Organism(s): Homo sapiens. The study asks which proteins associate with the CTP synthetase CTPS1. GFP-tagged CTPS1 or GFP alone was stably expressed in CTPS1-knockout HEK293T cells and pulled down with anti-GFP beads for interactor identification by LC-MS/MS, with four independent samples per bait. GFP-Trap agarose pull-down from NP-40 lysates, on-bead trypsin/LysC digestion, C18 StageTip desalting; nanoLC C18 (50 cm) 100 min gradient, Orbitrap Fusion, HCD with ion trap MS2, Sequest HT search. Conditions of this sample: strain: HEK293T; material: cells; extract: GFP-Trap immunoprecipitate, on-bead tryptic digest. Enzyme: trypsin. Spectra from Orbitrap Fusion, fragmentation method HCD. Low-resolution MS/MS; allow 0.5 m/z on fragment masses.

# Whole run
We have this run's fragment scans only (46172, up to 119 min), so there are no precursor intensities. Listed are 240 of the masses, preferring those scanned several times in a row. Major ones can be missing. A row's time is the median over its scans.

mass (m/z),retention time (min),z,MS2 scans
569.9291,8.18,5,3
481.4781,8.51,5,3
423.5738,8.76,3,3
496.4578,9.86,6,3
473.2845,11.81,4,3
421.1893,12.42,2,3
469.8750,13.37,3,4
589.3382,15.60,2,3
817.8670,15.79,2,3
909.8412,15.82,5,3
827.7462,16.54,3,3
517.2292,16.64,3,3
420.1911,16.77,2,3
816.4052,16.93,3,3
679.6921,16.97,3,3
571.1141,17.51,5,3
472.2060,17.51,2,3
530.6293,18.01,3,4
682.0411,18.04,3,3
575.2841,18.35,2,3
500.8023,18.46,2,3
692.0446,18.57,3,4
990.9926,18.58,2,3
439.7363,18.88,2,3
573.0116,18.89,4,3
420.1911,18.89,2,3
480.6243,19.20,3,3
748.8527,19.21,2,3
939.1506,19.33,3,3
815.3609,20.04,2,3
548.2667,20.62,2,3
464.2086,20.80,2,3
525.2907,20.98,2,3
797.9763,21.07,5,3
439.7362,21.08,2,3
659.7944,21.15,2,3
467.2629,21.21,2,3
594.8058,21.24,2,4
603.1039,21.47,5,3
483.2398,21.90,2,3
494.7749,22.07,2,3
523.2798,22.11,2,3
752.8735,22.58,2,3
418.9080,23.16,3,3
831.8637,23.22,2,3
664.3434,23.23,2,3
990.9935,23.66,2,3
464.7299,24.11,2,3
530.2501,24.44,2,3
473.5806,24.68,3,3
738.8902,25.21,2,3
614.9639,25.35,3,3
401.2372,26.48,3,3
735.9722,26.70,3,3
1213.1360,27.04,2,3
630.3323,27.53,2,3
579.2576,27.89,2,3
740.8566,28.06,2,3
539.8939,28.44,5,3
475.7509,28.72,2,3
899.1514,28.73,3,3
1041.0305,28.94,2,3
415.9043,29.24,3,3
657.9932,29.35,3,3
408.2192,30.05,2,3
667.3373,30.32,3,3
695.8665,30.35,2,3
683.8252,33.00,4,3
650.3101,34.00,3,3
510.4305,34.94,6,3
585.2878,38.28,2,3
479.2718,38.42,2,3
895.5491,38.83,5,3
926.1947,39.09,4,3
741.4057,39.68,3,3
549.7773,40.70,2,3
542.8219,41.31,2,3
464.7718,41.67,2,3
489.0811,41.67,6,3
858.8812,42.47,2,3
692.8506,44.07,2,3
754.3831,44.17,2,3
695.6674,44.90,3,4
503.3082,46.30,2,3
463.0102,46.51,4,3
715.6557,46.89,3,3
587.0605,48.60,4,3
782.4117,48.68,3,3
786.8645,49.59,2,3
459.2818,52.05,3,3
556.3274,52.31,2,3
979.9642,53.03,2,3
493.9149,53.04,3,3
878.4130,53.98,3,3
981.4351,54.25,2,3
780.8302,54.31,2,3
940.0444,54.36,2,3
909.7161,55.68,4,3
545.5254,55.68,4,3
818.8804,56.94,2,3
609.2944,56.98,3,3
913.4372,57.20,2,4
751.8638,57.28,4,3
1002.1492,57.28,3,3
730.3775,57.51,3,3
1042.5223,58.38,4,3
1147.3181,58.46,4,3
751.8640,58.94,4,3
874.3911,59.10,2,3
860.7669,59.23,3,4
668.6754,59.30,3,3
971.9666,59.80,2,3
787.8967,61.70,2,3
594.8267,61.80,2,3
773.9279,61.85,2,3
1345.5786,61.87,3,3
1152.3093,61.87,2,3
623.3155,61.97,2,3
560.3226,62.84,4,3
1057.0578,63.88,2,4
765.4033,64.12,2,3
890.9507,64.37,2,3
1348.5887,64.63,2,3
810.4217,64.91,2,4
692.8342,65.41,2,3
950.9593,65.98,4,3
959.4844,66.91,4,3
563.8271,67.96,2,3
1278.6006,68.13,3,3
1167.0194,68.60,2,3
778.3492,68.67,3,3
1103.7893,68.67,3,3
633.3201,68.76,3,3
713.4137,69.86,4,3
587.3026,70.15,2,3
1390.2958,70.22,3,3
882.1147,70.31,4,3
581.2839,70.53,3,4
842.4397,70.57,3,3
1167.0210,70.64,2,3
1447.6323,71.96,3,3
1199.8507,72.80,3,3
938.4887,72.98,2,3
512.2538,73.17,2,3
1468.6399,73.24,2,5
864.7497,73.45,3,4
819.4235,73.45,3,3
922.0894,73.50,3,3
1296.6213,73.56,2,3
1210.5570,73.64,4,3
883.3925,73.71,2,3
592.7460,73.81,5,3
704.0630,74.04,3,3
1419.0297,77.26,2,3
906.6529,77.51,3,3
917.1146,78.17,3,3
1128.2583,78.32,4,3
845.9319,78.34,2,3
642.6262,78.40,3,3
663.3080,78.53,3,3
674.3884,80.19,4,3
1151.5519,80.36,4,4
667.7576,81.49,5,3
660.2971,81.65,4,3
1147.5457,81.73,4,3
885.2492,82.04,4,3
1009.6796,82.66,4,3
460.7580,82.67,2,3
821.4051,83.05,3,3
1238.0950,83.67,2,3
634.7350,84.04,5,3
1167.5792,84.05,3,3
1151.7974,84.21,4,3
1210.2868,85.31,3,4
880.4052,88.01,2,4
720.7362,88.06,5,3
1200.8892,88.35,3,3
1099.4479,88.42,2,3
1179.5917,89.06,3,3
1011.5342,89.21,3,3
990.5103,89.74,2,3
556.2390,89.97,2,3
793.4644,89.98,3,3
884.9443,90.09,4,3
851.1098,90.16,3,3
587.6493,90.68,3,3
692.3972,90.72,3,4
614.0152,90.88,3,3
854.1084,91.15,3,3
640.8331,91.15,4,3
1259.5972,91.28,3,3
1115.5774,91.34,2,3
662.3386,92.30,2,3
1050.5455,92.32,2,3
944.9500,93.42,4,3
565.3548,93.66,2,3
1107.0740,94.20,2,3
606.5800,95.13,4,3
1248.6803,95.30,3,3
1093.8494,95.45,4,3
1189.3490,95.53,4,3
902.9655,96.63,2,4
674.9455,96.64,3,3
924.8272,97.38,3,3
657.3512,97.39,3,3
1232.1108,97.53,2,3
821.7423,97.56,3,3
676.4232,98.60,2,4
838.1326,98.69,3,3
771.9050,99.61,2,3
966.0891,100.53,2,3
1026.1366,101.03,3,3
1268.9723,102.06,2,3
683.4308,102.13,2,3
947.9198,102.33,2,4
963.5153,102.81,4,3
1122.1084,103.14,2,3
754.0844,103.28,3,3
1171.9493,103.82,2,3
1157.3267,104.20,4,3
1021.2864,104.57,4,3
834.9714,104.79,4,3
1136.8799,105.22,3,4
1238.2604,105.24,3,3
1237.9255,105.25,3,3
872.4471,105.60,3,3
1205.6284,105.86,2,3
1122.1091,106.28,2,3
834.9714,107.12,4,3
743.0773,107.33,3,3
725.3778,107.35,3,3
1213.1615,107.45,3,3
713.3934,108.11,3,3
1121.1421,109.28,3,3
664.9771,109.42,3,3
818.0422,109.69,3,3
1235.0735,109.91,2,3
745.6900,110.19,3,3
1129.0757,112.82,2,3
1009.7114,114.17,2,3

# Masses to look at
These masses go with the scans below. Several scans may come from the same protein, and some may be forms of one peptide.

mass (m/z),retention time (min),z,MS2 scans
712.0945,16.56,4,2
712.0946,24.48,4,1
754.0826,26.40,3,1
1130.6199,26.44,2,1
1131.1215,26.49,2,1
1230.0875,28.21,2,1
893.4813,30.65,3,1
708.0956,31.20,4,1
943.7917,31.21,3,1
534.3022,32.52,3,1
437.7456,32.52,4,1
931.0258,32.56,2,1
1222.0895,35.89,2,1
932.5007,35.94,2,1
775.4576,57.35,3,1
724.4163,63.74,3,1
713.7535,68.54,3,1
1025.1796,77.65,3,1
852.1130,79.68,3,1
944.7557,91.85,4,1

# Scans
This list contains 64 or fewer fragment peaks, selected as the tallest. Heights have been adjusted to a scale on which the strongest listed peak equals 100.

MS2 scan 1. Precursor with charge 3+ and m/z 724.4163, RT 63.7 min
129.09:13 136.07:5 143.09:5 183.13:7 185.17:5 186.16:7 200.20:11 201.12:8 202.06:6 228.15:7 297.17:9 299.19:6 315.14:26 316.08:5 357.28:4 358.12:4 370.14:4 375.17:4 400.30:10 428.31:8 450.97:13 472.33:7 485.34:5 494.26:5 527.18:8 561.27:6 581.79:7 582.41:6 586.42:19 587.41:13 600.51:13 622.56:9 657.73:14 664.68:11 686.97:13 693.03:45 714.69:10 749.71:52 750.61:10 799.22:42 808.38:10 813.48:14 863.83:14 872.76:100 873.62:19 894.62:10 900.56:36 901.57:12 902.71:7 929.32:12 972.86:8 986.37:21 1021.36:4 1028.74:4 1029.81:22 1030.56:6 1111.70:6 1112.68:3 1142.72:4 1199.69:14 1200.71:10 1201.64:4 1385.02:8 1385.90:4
What it could be:
1) LSNIFVIGKGNKPW[Dioxidation]ISLPR - probable
From: Small ribosomal subunit protein eS4, X isoform (RPS4X, P62701)
Assigned peaks:
b2-H2O	183.13
b3-H2O	297.17
b3	315.14
a4	400.30
b4	428.31
y7++	450.97
y4	472.33
y10++	600.51
y11++	664.68
y18+++	686.97
y12++	693.03
y13++	749.71
y14++	799.22
y15++	872.76
y7	900.56
y7 M+1	901.57
y16++	929.32
b9	972.86
y17++	986.37
y8	1028.74
y18++ or b10	1029.81
y9	1142.72
y10	1199.69
y10 M+1	1200.71
y12	1385.02
y12 M+1	1385.90

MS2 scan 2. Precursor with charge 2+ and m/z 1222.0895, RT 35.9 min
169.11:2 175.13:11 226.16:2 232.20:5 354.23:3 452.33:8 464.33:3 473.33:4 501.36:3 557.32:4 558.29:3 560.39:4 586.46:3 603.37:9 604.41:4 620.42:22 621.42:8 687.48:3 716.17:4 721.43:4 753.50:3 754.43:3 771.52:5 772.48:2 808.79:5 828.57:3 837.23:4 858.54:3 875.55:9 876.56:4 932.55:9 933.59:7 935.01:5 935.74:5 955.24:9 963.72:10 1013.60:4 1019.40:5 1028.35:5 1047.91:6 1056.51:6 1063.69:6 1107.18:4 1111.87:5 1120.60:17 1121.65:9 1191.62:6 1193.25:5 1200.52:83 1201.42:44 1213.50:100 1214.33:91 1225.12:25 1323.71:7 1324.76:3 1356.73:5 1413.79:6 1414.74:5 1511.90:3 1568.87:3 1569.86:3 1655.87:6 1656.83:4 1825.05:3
What it could be:
1) FGQGGAGPVGGQGPRGMGPGTPAGYGR - secure
From: Splicing factor, proline- and glutamine-rich (SFPQ, P23246)
Assigned peaks:
y1	175.13
y2	232.20
y4	452.33
b6-NH3	501.36
b7-H2O	557.32
y6-NH3	603.37
y6-NH3 M+1	604.41
y6	620.42
y6 M+1	621.42
y14++	687.48
y15++	716.17
y7	721.43
b9-H2O	753.50
b9-NH3	754.43
b9	771.52
b9 M+1	772.48
b10	828.57
y18++	837.23
y9-NH3	858.54
y9	875.55
y9 M+1	876.56
y10	932.55
y20++	935.01
y21++	963.72
b12	1013.60
y11	1063.69
y12	1120.60
y12 M+1	1121.65
parent-H2O++	1213.50
b15	1323.71
b15 M+1	1324.76
y14-NH3	1356.73
y15-NH3	1413.79
y15-NH3 M+1	1414.74
b17	1511.90
b18	1568.87
b18 M+1	1569.86
y18-NH3	1655.87
y18-NH3 M+1	1656.83

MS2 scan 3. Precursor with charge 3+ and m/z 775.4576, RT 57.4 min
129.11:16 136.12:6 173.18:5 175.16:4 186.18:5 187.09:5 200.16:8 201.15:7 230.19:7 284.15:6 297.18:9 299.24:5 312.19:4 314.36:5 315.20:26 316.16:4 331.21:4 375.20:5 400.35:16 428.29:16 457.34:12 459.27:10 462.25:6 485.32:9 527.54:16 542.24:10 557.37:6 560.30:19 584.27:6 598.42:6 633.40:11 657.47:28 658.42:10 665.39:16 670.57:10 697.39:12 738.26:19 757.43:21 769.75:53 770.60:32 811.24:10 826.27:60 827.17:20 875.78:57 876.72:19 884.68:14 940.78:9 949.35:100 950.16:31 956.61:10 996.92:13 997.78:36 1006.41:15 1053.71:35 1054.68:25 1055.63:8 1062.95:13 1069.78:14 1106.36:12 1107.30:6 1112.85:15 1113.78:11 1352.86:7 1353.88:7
Relative to scan 1, the neutral mass is about 153.12 Da heavier. The peaks in common include that scan's b3 and b4. Moved by the same mass, divided by the ion's charge: that scan's y7 to 1053.71 (y9 here), y7++ to 527.54 (y9++ here), y10 to 1352.86 (y12 here), y13++ to 826.27 (y15++ here), y14++ to 875.78 (y16++ here).
What it could be:
1) LSNIFVIGKGNKPWISLPRGK - secure
From: Small ribosomal subunit protein eS4, X isoform (RPS4X, P62701)
Assigned peaks:
y1-H2O	129.11
a2	173.18
y2-H2O	186.18
b3-H2O	297.18
b3	315.20
a4	400.35
b4	428.29
y4	457.34
y9++	527.54
b5-H2O	557.37
y16+++	584.27
y17+++	633.40
y6	657.47
y6 M+1	658.42
y15++	826.27
y16++	875.78
y17++	949.35
y8	956.61
y9	1053.71
y9 M+1	1054.68
y19++	1062.95
y20++	1106.36
y12	1352.86
y12 M+1	1353.88

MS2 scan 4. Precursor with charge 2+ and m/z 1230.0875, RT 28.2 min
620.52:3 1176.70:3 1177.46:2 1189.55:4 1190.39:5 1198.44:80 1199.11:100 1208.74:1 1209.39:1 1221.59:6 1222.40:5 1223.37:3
What it could be:
1) FGQGGAGPVGGQGPRGM[Oxidation]GPGTPAGYGR - uncertain
From: Splicing factor, proline- and glutamine-rich (SFPQ, P23246), if the peptide is right
Assigned peaks:
y6	620.52

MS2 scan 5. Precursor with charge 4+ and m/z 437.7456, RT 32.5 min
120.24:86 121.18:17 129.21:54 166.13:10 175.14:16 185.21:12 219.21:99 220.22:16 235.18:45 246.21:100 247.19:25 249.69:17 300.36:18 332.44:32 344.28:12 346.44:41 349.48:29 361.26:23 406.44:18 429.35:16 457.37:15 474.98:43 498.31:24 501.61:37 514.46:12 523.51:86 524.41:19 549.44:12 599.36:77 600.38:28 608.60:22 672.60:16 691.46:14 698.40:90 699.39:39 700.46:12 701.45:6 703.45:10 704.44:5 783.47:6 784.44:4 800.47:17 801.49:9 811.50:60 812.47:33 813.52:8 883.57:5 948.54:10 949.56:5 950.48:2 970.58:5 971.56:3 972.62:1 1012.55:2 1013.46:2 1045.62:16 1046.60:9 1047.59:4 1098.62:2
What it could be:
1) FVGTKGIPHLVTHDAR - secure
From: Small ribosomal subunit protein eS4, X isoform (RPS4X, P62701)
Assigned peaks:
F immonium	120.24
y1	175.14
a2	219.21
y2	246.21
y4++	249.69
y5++	300.36
y3	361.26
y7++	406.44
y8++	474.98
y4	498.31
y14+++ or b14+++	501.61
y9-H2O++	514.46
y9++	523.51
y5	599.36
y5 M+1	600.38
y11++	608.60
y12++	672.60
y6	698.40
y6 M+1	699.39
b7	703.45
b7 M+1	704.44
b8-NH3	783.47
b8	800.47
b8 M+1	801.49
y7	811.50
y7 M+1	812.47
y8	948.54
y8 M+1	949.56
y9	1045.62
y9 M+1	1046.60

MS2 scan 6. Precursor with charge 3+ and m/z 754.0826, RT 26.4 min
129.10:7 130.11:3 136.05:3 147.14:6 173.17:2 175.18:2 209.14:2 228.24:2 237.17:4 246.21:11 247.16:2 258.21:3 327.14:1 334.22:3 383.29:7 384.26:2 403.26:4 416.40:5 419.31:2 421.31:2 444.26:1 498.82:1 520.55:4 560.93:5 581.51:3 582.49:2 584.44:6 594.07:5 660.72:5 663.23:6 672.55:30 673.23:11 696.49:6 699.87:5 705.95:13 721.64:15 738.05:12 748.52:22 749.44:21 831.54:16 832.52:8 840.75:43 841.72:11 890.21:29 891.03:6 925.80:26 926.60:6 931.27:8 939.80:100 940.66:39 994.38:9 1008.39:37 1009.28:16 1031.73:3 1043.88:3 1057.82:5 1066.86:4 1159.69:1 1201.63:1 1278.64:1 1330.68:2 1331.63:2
What it could be:
1) IGVITNRERHPGSFDVVHVK - secure
From: Small ribosomal subunit protein eS4, X isoform (RPS4X, P62701)
Assigned peaks:
y1-H2O	129.10
y1	147.14
y2	246.21
b9++	520.55
y5	581.51
b18+++	672.55
y6	696.49
parent-H2O+++	748.52
b15-H2O++	831.54
b15++	840.75
b16++	890.21
y16++ or b17++	939.80
b18++	1008.39
b19++	1057.82
b12	1330.68
b12 M+1	1331.63

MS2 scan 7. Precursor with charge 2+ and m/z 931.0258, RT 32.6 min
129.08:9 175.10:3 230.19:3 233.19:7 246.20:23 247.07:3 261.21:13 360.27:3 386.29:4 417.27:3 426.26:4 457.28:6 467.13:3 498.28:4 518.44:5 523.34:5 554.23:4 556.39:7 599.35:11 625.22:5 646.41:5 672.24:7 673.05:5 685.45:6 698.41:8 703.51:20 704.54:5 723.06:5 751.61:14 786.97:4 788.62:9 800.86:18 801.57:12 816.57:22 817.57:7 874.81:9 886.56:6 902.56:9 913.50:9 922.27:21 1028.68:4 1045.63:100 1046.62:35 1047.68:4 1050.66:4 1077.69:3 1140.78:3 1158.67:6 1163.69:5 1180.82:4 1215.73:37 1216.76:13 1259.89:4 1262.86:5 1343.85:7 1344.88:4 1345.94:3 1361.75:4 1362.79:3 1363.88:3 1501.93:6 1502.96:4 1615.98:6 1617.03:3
Against scan 5, the neutral mass is about 113.08 Da heavier. Shared peaks include scan 5's y1, y2, y4, y5, y6, y9 and y9++. Moved by the same mass: that scan's b7 to 816.57 (b8 here), b8 to 913.50 (b9 here).
What it could be:
1) IFVGTKGIPHLVTHDAR - secure
From: Small ribosomal subunit protein eS4, X isoform (RPS4X, P62701)
Assigned peaks:
y1	175.10
a2	233.19
y2	246.20
b2	261.21
b3	360.27
b4	417.27
y4	498.28
b5	518.44
y9++	523.34
y5	599.35
b6	646.41
b7-H2O	685.45
y6	698.41
b7	703.51
b7 M+1	704.54
y13++	723.06
y14++	751.61
a8	788.62
y15++	800.86
b8	816.57
b8 M+1	817.57
y16++	874.81
b9	913.50
parent-H2O++	922.27
y9-NH3	1028.68
y9	1045.63
y9 M+1	1046.62
b10	1050.66
y10-H2O	1140.78
y10	1158.67
b11	1163.69
y11	1215.73
y11 M+1	1216.76
b12	1262.86
y12	1343.85
y12 M+1	1344.88
b13	1363.88
y14	1501.93
y14 M+1	1502.96
b15	1615.98
b15 M+1	1617.03

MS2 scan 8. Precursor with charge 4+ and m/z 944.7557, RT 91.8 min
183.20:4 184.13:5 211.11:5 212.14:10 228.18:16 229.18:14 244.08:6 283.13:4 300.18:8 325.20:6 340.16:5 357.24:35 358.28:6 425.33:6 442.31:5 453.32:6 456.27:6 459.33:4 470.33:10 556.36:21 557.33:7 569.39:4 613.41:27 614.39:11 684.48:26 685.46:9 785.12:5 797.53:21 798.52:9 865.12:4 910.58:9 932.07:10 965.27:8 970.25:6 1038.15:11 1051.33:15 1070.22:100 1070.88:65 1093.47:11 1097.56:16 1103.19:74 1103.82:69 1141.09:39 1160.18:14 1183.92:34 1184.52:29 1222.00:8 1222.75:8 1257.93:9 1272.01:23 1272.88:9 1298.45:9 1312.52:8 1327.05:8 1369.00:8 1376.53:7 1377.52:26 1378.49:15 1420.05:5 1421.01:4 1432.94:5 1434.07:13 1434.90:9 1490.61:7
What it could be:
1) LNEIVGNEDTVSRLEVFAREGNVPNIIIAGPPGTGK - probable
From: Replication factor C subunit 2 (RFC2, P35250)
Assigned peaks:
b2-NH3	211.11
b2	228.18
b3-NH3	340.16
b3	357.24
b3 M+1	358.28
b4-NH3	453.32
y5	459.33
b4	470.33
y6	556.36
y6 M+1	557.33
b5	569.39
y7	613.41
y7 M+1	614.39
y8	684.48
y8 M+1	685.46
y9	797.53
y9 M+1	798.52
y25+++	865.12
y10	910.58
y28+++	970.25
y30+++	1051.33
y31+++	1070.22
y32+++	1103.19
y33+++	1141.09
y34+++	1183.92
b11	1184.52
b23++	1272.01
b25++	1377.52
b26++	1434.07
b27++	1490.61

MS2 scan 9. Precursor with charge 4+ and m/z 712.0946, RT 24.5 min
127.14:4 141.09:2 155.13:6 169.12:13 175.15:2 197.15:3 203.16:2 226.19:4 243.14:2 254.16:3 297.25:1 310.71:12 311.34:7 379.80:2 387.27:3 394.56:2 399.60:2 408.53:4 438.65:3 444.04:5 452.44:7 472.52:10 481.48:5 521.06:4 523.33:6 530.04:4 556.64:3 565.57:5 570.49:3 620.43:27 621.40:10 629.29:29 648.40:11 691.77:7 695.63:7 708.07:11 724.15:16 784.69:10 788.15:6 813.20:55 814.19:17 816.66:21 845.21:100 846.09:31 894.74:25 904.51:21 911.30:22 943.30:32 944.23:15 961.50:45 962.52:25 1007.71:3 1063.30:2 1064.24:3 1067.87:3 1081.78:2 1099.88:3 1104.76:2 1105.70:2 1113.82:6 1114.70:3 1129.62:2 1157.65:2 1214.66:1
Against scan 2, the neutral mass is about 402.18 Da heavier. The peaks in common include that scan's y1, y4 and y6.
What it could be:
1) TERFGQGGAGPVGGQGPRGM[Oxidation]GPGTPAGYGR - secure
From: Splicing factor, proline- and glutamine-rich (SFPQ, P23246)
Assigned peaks:
y1	175.15
y6++	310.71
b3	387.27
y4	452.44
b10-H2O++	472.52
b10++	481.48
y5	523.33
b11++	530.04
y6	620.43
y6 M+1	621.40
y20+++	629.29
y21+++	648.40
y14++	695.63
parent-H2O++++	708.07
y15++	724.15
y16++	788.15
y17++	816.66
y18++	845.21
y19++	894.74
b9	904.51
y20++	943.30
b10	961.50
b10 M+1	962.52
b23++	1063.30
y24++	1064.24
b24-H2O++	1104.76
b24++	1113.82
b12	1157.65
b13	1214.66

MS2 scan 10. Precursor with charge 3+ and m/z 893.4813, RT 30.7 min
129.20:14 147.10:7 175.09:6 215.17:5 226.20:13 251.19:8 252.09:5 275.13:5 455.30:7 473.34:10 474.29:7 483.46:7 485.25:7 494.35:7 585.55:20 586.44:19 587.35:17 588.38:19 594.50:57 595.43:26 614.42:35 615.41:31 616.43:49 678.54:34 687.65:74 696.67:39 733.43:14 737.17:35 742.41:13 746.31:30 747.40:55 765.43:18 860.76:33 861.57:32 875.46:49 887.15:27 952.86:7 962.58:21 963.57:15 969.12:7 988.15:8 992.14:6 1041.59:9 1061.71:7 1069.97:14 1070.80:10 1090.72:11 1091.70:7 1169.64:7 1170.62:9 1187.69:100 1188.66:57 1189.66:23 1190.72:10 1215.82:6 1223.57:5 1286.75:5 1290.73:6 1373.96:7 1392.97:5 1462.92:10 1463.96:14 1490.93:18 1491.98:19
What it could be:
1) ITTSHPRVPSLTTVPQTQGQTTAQK picked at isotope +1 - secure
From: Kinesin-like protein KIFC1 (KIFC1, Q9BW19)
Assigned peaks:
y1-H2O	129.20
y1	147.10
b2	215.17
y11++	594.50
b13-H2O++	687.65
b13++	696.67
y7	733.43
b14-H2O++	737.17
b14++	746.31
a7	765.43
y8	861.57
parent-H2O+++	887.15
y9	962.58
y9 M+1	963.57
y20++	1069.97
y10	1090.72
y10 M+1	1091.70
y11-H2O	1169.64
y11-NH3	1170.62
y11	1187.69
y11 M+1	1188.66
y12	1286.75
b12	1290.73
a14	1462.92
b14	1490.93
b14 M+1	1491.98

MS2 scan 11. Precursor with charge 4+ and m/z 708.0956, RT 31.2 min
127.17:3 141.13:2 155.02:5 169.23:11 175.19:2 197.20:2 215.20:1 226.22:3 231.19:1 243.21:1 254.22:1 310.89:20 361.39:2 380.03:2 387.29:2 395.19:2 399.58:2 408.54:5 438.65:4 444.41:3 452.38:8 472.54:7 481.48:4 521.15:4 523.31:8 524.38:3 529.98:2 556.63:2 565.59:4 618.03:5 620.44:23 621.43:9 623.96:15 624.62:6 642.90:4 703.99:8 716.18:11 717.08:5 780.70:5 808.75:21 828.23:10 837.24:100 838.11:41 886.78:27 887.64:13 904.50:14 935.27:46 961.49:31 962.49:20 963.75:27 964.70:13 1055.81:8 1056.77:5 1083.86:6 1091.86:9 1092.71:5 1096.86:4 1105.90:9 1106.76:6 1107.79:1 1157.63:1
Compared with scan 9, the neutral mass is about 16.00 Da lighter. Recurring here: scan 9's b10++, b11++, b12, y1, y4, y5, y6 and y6++. Shifted by that mass, divided by the ion's charge: that scan's b24++ to 1105.90, y15++ to 716.18, y17++ to 808.75, y18++ to 837.24, y19++ to 886.78.
What it could be:
1) TERFGQGGAGPVGGQGPRGMGPGTPAGYGR - secure
From: Splicing factor, proline- and glutamine-rich (SFPQ, P23246)
Assigned peaks:
y1	175.19
b2	231.19
y6++	310.89
y7++	361.39
b3	387.29
y3	395.19
y4	452.38
b10++	481.48
y5	523.31
y5 M+1	524.38
b11++	529.98
y6	620.44
y6 M+1	621.43
y20+++	623.96
y15++	716.18
y17++	808.75
y18++	837.24
y19++	886.78
b9	904.50
y20++	935.27
b10	961.49
b10 M+1	962.49
y21++	963.75
b24++	1105.90
b12	1157.63

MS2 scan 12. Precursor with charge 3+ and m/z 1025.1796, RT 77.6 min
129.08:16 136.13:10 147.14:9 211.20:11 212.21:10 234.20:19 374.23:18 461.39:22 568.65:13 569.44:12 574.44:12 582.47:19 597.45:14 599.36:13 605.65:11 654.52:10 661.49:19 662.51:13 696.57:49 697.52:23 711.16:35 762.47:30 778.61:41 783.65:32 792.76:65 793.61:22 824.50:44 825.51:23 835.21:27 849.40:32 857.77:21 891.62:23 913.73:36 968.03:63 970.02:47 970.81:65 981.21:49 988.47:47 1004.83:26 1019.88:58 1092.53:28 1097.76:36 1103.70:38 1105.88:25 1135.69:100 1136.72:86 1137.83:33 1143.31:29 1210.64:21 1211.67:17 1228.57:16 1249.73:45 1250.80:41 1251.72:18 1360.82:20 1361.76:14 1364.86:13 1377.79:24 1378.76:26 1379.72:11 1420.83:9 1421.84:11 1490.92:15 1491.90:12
What it could be:
1) [Gln->pyro-Glu]-QGREQNKPDSSPLYIQNPFETSLNISK - secure
From: Poly(A) RNA polymerase, mitochondrial (MTPAP, Q9NVV4)
Assigned peaks:
y1-H2O	129.08
Y immonium	136.13
y1	147.14
y2	234.20
y4	461.39
y10++	568.65
y5	574.44
b5	582.47
b12++	654.52
y6	661.49
b13++	711.16
y7	762.47
b14-H2O++	783.65
b14++	792.76
b7	824.50
b7 M+1	825.51
b15++	849.40
y8	891.62
b17++	970.02
y26+++	988.47
b19++	1092.53
y10	1135.69
y10 M+1	1136.72
b11	1210.64
b11 M+1	1211.67
y11	1249.73
y12-NH3	1360.82
y12-NH3 M+1	1361.76
y12	1377.79
y12 M+1	1378.76
b13 or b25++	1420.83
y13	1490.92
y13 M+1	1491.90

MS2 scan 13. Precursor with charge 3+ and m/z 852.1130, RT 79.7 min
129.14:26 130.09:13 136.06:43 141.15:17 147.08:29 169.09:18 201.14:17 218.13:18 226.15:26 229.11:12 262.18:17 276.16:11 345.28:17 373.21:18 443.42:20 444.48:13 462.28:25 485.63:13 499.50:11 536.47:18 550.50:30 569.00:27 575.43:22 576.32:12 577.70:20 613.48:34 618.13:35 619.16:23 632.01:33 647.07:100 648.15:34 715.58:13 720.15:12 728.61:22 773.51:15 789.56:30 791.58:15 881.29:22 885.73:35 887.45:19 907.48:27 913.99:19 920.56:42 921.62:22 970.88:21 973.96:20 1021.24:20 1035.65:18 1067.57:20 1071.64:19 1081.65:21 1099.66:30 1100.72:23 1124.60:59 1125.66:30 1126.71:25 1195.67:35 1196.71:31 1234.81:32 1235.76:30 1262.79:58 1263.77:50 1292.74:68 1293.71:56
What it could be:
1) IDGKVRTDITYPAGFMDVISIDK - secure
From: Small ribosomal subunit protein eS4, X isoform (RPS4X, P62701)
Assigned peaks:
y1-H2O	129.14
Y immonium	136.06
y1	147.08
a2	201.14
b2	229.11
y2	262.18
b8++	443.42
y4	462.28
b10++	550.50
y5	575.43
b11++	632.01
y12++	647.07
y13++	728.61
y7	789.56
y8	920.56
y8 M+1	921.62
y9	1067.57
b10-H2O or b20-H2O++	1081.65
b10	1099.66
b10 M+1	1100.72
y10	1124.60
y10 M+1	1125.66
y11	1195.67
y11 M+1	1196.71
b11	1262.79
b11 M+1	1263.77
y12	1292.74
y12 M+1	1293.71

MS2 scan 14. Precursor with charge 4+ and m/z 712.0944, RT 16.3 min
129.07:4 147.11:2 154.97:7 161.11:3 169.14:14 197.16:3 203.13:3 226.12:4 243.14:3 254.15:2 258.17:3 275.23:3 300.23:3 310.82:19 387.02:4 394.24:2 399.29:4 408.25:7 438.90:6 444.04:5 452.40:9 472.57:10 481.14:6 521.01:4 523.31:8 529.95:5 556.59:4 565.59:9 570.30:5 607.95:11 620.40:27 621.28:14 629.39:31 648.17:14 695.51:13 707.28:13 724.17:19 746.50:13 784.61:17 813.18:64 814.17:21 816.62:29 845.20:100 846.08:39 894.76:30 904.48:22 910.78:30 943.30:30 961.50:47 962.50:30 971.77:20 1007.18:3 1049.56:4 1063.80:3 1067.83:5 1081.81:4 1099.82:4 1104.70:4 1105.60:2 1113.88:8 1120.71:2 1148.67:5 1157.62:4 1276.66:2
Same precursor as scan 9, but 8 min earlier. Shared peaks include scan 9's y14++, y15++, y17++, y18++, y19++, y20++, y20+++ and y21+++.
What it could be:
1) TERFGQGGAGPVGGQGPRGM[Oxidation]GPGTPAGYGR - probable
From: Splicing factor, proline- and glutamine-rich (SFPQ, P23246)
Assigned peaks:
a2	203.13
y6++	310.82
y4	452.40
y5	523.31
b11++	529.95
b13++	607.95
y6	620.40
y6 M+1	621.28
y20+++	629.39
y21+++	648.17
y14++	695.51
y15++	724.17
y25-H2O+++	746.50
y17++	816.62
y18++	845.20
y19++	894.76
b9	904.48
y20++	943.30
b10	961.50
b10 M+1	962.50
y21++	971.77
y22++	1007.18
b24-H2O++	1104.70
b24++	1113.88
b12	1157.62

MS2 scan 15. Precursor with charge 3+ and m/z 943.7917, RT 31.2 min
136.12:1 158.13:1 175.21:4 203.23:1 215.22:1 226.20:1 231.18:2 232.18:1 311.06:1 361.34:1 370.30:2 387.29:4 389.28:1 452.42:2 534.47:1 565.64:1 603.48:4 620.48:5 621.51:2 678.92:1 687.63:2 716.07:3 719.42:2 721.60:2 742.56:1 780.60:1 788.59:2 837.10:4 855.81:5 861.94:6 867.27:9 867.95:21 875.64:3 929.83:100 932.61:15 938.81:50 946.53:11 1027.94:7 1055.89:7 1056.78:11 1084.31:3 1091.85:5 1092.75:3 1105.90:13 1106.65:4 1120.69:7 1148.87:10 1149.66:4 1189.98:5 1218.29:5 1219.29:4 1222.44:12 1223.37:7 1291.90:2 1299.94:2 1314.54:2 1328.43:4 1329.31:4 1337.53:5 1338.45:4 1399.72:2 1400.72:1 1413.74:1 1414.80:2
The same neutral mass as scan 11, in a different charge state and at about the same time. Shared peaks include scan 11's b3, b24++, y1, y6, y15++ and y18++.
What it could be:
1) TERFGQGGAGPVGGQGPRGMGPGTPAGYGR - secure
From: Splicing factor, proline- and glutamine-rich (SFPQ, P23246)
Assigned peaks:
y1	175.21
b3-NH3	370.30
b3	387.29
y6-NH3	603.48
y6	620.48
y6 M+1	621.51
y14++	687.63
y15++	716.07
y18++	837.10
b18++	855.81
y9	875.64
y10	932.61
y23++	1027.94
b24++	1105.90
y12	1120.69
y26++	1148.87
b26++	1189.98
b27++	1218.29
y27++	1222.44
b29++	1328.43

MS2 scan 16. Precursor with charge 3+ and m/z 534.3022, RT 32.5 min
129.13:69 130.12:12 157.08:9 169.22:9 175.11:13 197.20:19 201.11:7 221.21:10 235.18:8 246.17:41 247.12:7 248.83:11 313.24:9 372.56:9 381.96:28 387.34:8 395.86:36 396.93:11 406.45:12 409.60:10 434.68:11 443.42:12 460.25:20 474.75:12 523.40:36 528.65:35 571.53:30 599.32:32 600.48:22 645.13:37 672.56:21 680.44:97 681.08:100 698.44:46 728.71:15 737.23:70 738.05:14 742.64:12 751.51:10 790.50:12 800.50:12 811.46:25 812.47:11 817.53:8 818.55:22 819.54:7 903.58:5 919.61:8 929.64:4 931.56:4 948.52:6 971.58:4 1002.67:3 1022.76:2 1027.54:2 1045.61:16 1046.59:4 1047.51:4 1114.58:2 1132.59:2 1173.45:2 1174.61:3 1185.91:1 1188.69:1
Relative to scan 5, this peptide measures about 147.07 Da lighter. Shared peaks include scan 5's y6, y7, y7++, y8, y8++, y9, y9++ and y12++.
What it could be:
1) VGTKGIPHLVTHDAR - secure
From: Small ribosomal subunit protein eS4, X isoform (RPS4X, P62701) (or a close relative)
Assigned peaks:
a2	129.13
b2	157.08
y1	175.11
y2	246.17
b8++	395.86
y7++	406.45
b9-H2O++ or b5	443.42
y8++	474.75
y9++	523.40
parent-H2O+++	528.65
y5	599.32
y12++	672.56
y6	698.44
y14-H2O++	742.64
y14++	751.51
b8	790.50
y7	811.46
y7 M+1	812.47
b9	903.58
y8-NH3	931.56
y8	948.52
b10	1002.67
y9	1045.61
y9 M+1	1046.59

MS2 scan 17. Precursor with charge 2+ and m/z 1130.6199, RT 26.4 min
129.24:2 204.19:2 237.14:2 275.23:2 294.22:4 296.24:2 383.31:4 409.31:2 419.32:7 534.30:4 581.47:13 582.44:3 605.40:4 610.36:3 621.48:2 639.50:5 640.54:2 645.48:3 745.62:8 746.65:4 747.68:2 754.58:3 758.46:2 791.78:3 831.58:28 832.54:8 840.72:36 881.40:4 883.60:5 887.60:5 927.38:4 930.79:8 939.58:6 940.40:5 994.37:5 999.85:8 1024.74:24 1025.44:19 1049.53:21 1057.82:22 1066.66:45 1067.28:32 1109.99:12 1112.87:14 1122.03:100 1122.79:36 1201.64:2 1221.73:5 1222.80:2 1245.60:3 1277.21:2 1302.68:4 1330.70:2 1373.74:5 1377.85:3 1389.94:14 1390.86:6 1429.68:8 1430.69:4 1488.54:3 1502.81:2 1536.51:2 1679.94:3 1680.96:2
The same neutral mass as scan 6, at another charge and at about the same time. The peaks in common include scan 6's b12, b15++ and b19++.
What it could be:
1) IGVITNRERHPGSFDVVHVK - probable
From: Small ribosomal subunit protein eS4, X isoform (RPS4X, P62701)
Assigned peaks:
y1-H2O	129.24
y5 or b6-NH3	581.47
b7	754.58
b15++	840.72
b8	883.60
b19++	1057.82
y10-H2O	1066.66
parent-H2O++	1122.03
y11	1221.73
y11 M+1	1222.80
b12	1330.70
y12	1377.85
a13	1389.94
b15	1679.94
b15 M+1	1680.96

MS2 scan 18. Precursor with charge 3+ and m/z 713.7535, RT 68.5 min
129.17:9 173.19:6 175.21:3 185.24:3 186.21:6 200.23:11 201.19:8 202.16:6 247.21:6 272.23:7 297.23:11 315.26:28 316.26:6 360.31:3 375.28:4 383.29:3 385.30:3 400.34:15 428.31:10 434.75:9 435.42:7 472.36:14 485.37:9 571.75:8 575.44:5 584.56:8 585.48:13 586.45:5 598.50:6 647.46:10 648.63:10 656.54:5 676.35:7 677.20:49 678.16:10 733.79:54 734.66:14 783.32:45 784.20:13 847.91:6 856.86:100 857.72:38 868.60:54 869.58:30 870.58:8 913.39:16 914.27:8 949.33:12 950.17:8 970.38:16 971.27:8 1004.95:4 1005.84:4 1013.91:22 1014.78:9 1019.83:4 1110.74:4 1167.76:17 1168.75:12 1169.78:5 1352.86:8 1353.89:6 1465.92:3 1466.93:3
Compared with scan 1, this peptide measures about 31.99 Da lighter. Recurring here: that scan's b3, b4 and y4. Shifted by that mass, divided by the ion's charge: that scan's y7 to 868.60, y7++ to 434.75, y9 to 1110.74, y10 to 1167.76, y10++ to 584.56.
What it could be:
1) LSNIFVIGKGNKPWISLPR - secure
From: Small ribosomal subunit protein eS4, X isoform (RPS4X, P62701)
Assigned peaks:
a2	173.19
y1	175.21
y2	272.23
b3-H2O	297.23
b3	315.26
y3	385.30
a4	400.34
b4	428.31
y7++	434.75
y4	472.36
b5	575.44
y10++	584.56
y5	585.48
y5 M+1	586.45
y17+++	647.46
b6-H2O	656.54
y12++	677.20
y13++	733.79
y14++	783.32
y15++	856.86
y7	868.60
y7 M+1	869.58
y16++	913.39
y17++	970.38
y18++	1013.91
y9	1110.74
y10	1167.76
y10 M+1	1168.75
y12	1352.86
y12 M+1	1353.89
y13	1465.92
y13 M+1	1466.93

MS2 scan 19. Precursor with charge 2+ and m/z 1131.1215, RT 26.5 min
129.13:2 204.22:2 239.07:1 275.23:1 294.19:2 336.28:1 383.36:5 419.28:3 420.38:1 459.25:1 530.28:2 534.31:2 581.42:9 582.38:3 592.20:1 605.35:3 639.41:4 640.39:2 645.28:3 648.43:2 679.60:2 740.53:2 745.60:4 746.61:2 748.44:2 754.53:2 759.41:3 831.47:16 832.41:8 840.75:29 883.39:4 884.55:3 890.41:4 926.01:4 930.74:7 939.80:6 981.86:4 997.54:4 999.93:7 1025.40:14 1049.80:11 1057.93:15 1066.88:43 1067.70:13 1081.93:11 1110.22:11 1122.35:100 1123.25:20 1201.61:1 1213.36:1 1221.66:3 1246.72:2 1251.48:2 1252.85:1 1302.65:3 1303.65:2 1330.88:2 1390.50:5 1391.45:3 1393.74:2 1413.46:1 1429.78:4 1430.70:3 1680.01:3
What it could be:
1) IGVITNRERHPGSFDVVHVK picked at isotope +1 - secure
From: Small ribosomal subunit protein eS4, X isoform (RPS4X, P62701)
Assigned peaks:
y1-H2O	129.13
y5 or b6-NH3	581.42
b7	754.53
b15-H2O++	831.47
b15++	840.75
b19++	1057.93
y11	1221.66
b12	1330.88
b15	1680.01

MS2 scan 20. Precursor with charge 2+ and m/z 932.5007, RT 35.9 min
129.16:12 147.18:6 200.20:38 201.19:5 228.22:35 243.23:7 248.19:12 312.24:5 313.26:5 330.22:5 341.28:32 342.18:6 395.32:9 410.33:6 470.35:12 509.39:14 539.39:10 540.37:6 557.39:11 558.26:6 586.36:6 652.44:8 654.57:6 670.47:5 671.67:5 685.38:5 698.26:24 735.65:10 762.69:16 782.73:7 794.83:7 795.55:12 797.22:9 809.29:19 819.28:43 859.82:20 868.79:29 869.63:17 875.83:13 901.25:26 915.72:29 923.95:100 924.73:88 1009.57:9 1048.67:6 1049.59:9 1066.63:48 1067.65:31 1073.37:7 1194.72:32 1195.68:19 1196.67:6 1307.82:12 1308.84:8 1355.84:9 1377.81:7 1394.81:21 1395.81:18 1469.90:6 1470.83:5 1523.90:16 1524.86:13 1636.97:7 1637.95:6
What it could be:
1) NLLESLKGNRTENFTK - secure
From: Poly(A) RNA polymerase, mitochondrial (MTPAP, Q9NVV4)
Assigned peaks:
y1-H2O	129.16
y1	147.18
a2	200.20
b2	228.22
y2	248.19
b3	341.28
y3	395.32
b4	470.35
y4	509.39
b5-H2O	539.39
b5	557.39
b6-H2O	652.44
y11++	654.57
b6	670.47
y12++	698.26
b13++	735.65
y13++	762.69
b14++	809.29
y14++	819.28
b15++	859.82
y15++	875.83
parent-H2O++	923.95
y8	1009.57
y9-H2O	1048.67
y9-NH3	1049.59
y9	1066.63
y9 M+1	1067.65
y10	1194.72
y10 M+1	1195.68
y11	1307.82
y11 M+1	1308.84
b12	1355.84
y12-NH3	1377.81
y12	1394.81
y12 M+1	1395.81
b13	1469.90
b13 M+1	1470.83
y13	1523.90
y13 M+1	1524.86
y14	1636.97
y14 M+1	1637.95

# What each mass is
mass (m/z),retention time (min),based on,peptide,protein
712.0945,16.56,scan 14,TERFGQGGAGPVGGQGPRGM[Oxidation]GPGTPAGYGR,SFPQ
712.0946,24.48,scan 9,TERFGQGGAGPVGGQGPRGM[Oxidation]GPGTPAGYGR,SFPQ
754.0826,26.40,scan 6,IGVITNRERHPGSFDVVHVK,RPS4X
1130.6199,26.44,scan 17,IGVITNRERHPGSFDVVHVK,RPS4X
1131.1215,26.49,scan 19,IGVITNRERHPGSFDVVHVK picked at isotope +1,RPS4X
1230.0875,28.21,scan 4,FGQGGAGPVGGQGPRGM[Oxidation]GPGTPAGYGR (uncertain),"SFPQ, if the peptide is right"
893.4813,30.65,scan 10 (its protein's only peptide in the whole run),ITTSHPRVPSLTTVPQTQGQTTAQK picked at isotope +1,KIFC1 (rests on one peptide)
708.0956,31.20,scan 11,TERFGQGGAGPVGGQGPRGMGPGTPAGYGR,SFPQ
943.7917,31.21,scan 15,TERFGQGGAGPVGGQGPRGMGPGTPAGYGR,SFPQ
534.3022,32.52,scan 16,VGTKGIPHLVTHDAR,RPS4X (or a close relative)
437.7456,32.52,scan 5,FVGTKGIPHLVTHDAR,RPS4X
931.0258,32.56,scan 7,IFVGTKGIPHLVTHDAR,RPS4X
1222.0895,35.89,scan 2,FGQGGAGPVGGQGPRGMGPGTPAGYGR,SFPQ
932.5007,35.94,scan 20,NLLESLKGNRTENFTK,MTPAP
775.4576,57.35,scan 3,LSNIFVIGKGNKPWISLPRGK,RPS4X
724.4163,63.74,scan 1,LSNIFVIGKGNKPW[Dioxidation]ISLPR,RPS4X
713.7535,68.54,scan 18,LSNIFVIGKGNKPWISLPR,RPS4X
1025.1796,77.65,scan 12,[Gln->pyro-Glu]-QGREQNKPDSSPLYIQNPFETSLNISK,MTPAP
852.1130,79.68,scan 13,IDGKVRTDITYPAGFMDVISIDK,RPS4X
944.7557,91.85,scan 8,LNEIVGNEDTVSRLEVFAREGNVPNIIIAGPPGTGK,RFC2

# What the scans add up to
- Scans 1, 3, 5, 6, 7, 13, 16, 17, 18 and 19: 7 peptides of Small ribosomal subunit protein eS4, X isoform (RPS4X, P62701). These scans cover residues 72-94, 129-145, 192-211 and 222-242 of its 263 residues. 1 of the peptides could also come from a close relative.
- Scans 2, 9, 11, 14 and 15: 2 peptides of Splicing factor, proline- and glutamine-rich (SFPQ, P23246). These scans cover residues 664-693 of its 707 residues. Scan 4 may belong here too.
- Scans 12 and 20: 2 peptides of Poly(A) RNA polymerase, mitochondrial (MTPAP, Q9NVV4). These scans cover residues 462-488 and 556-571 of its 582 residues.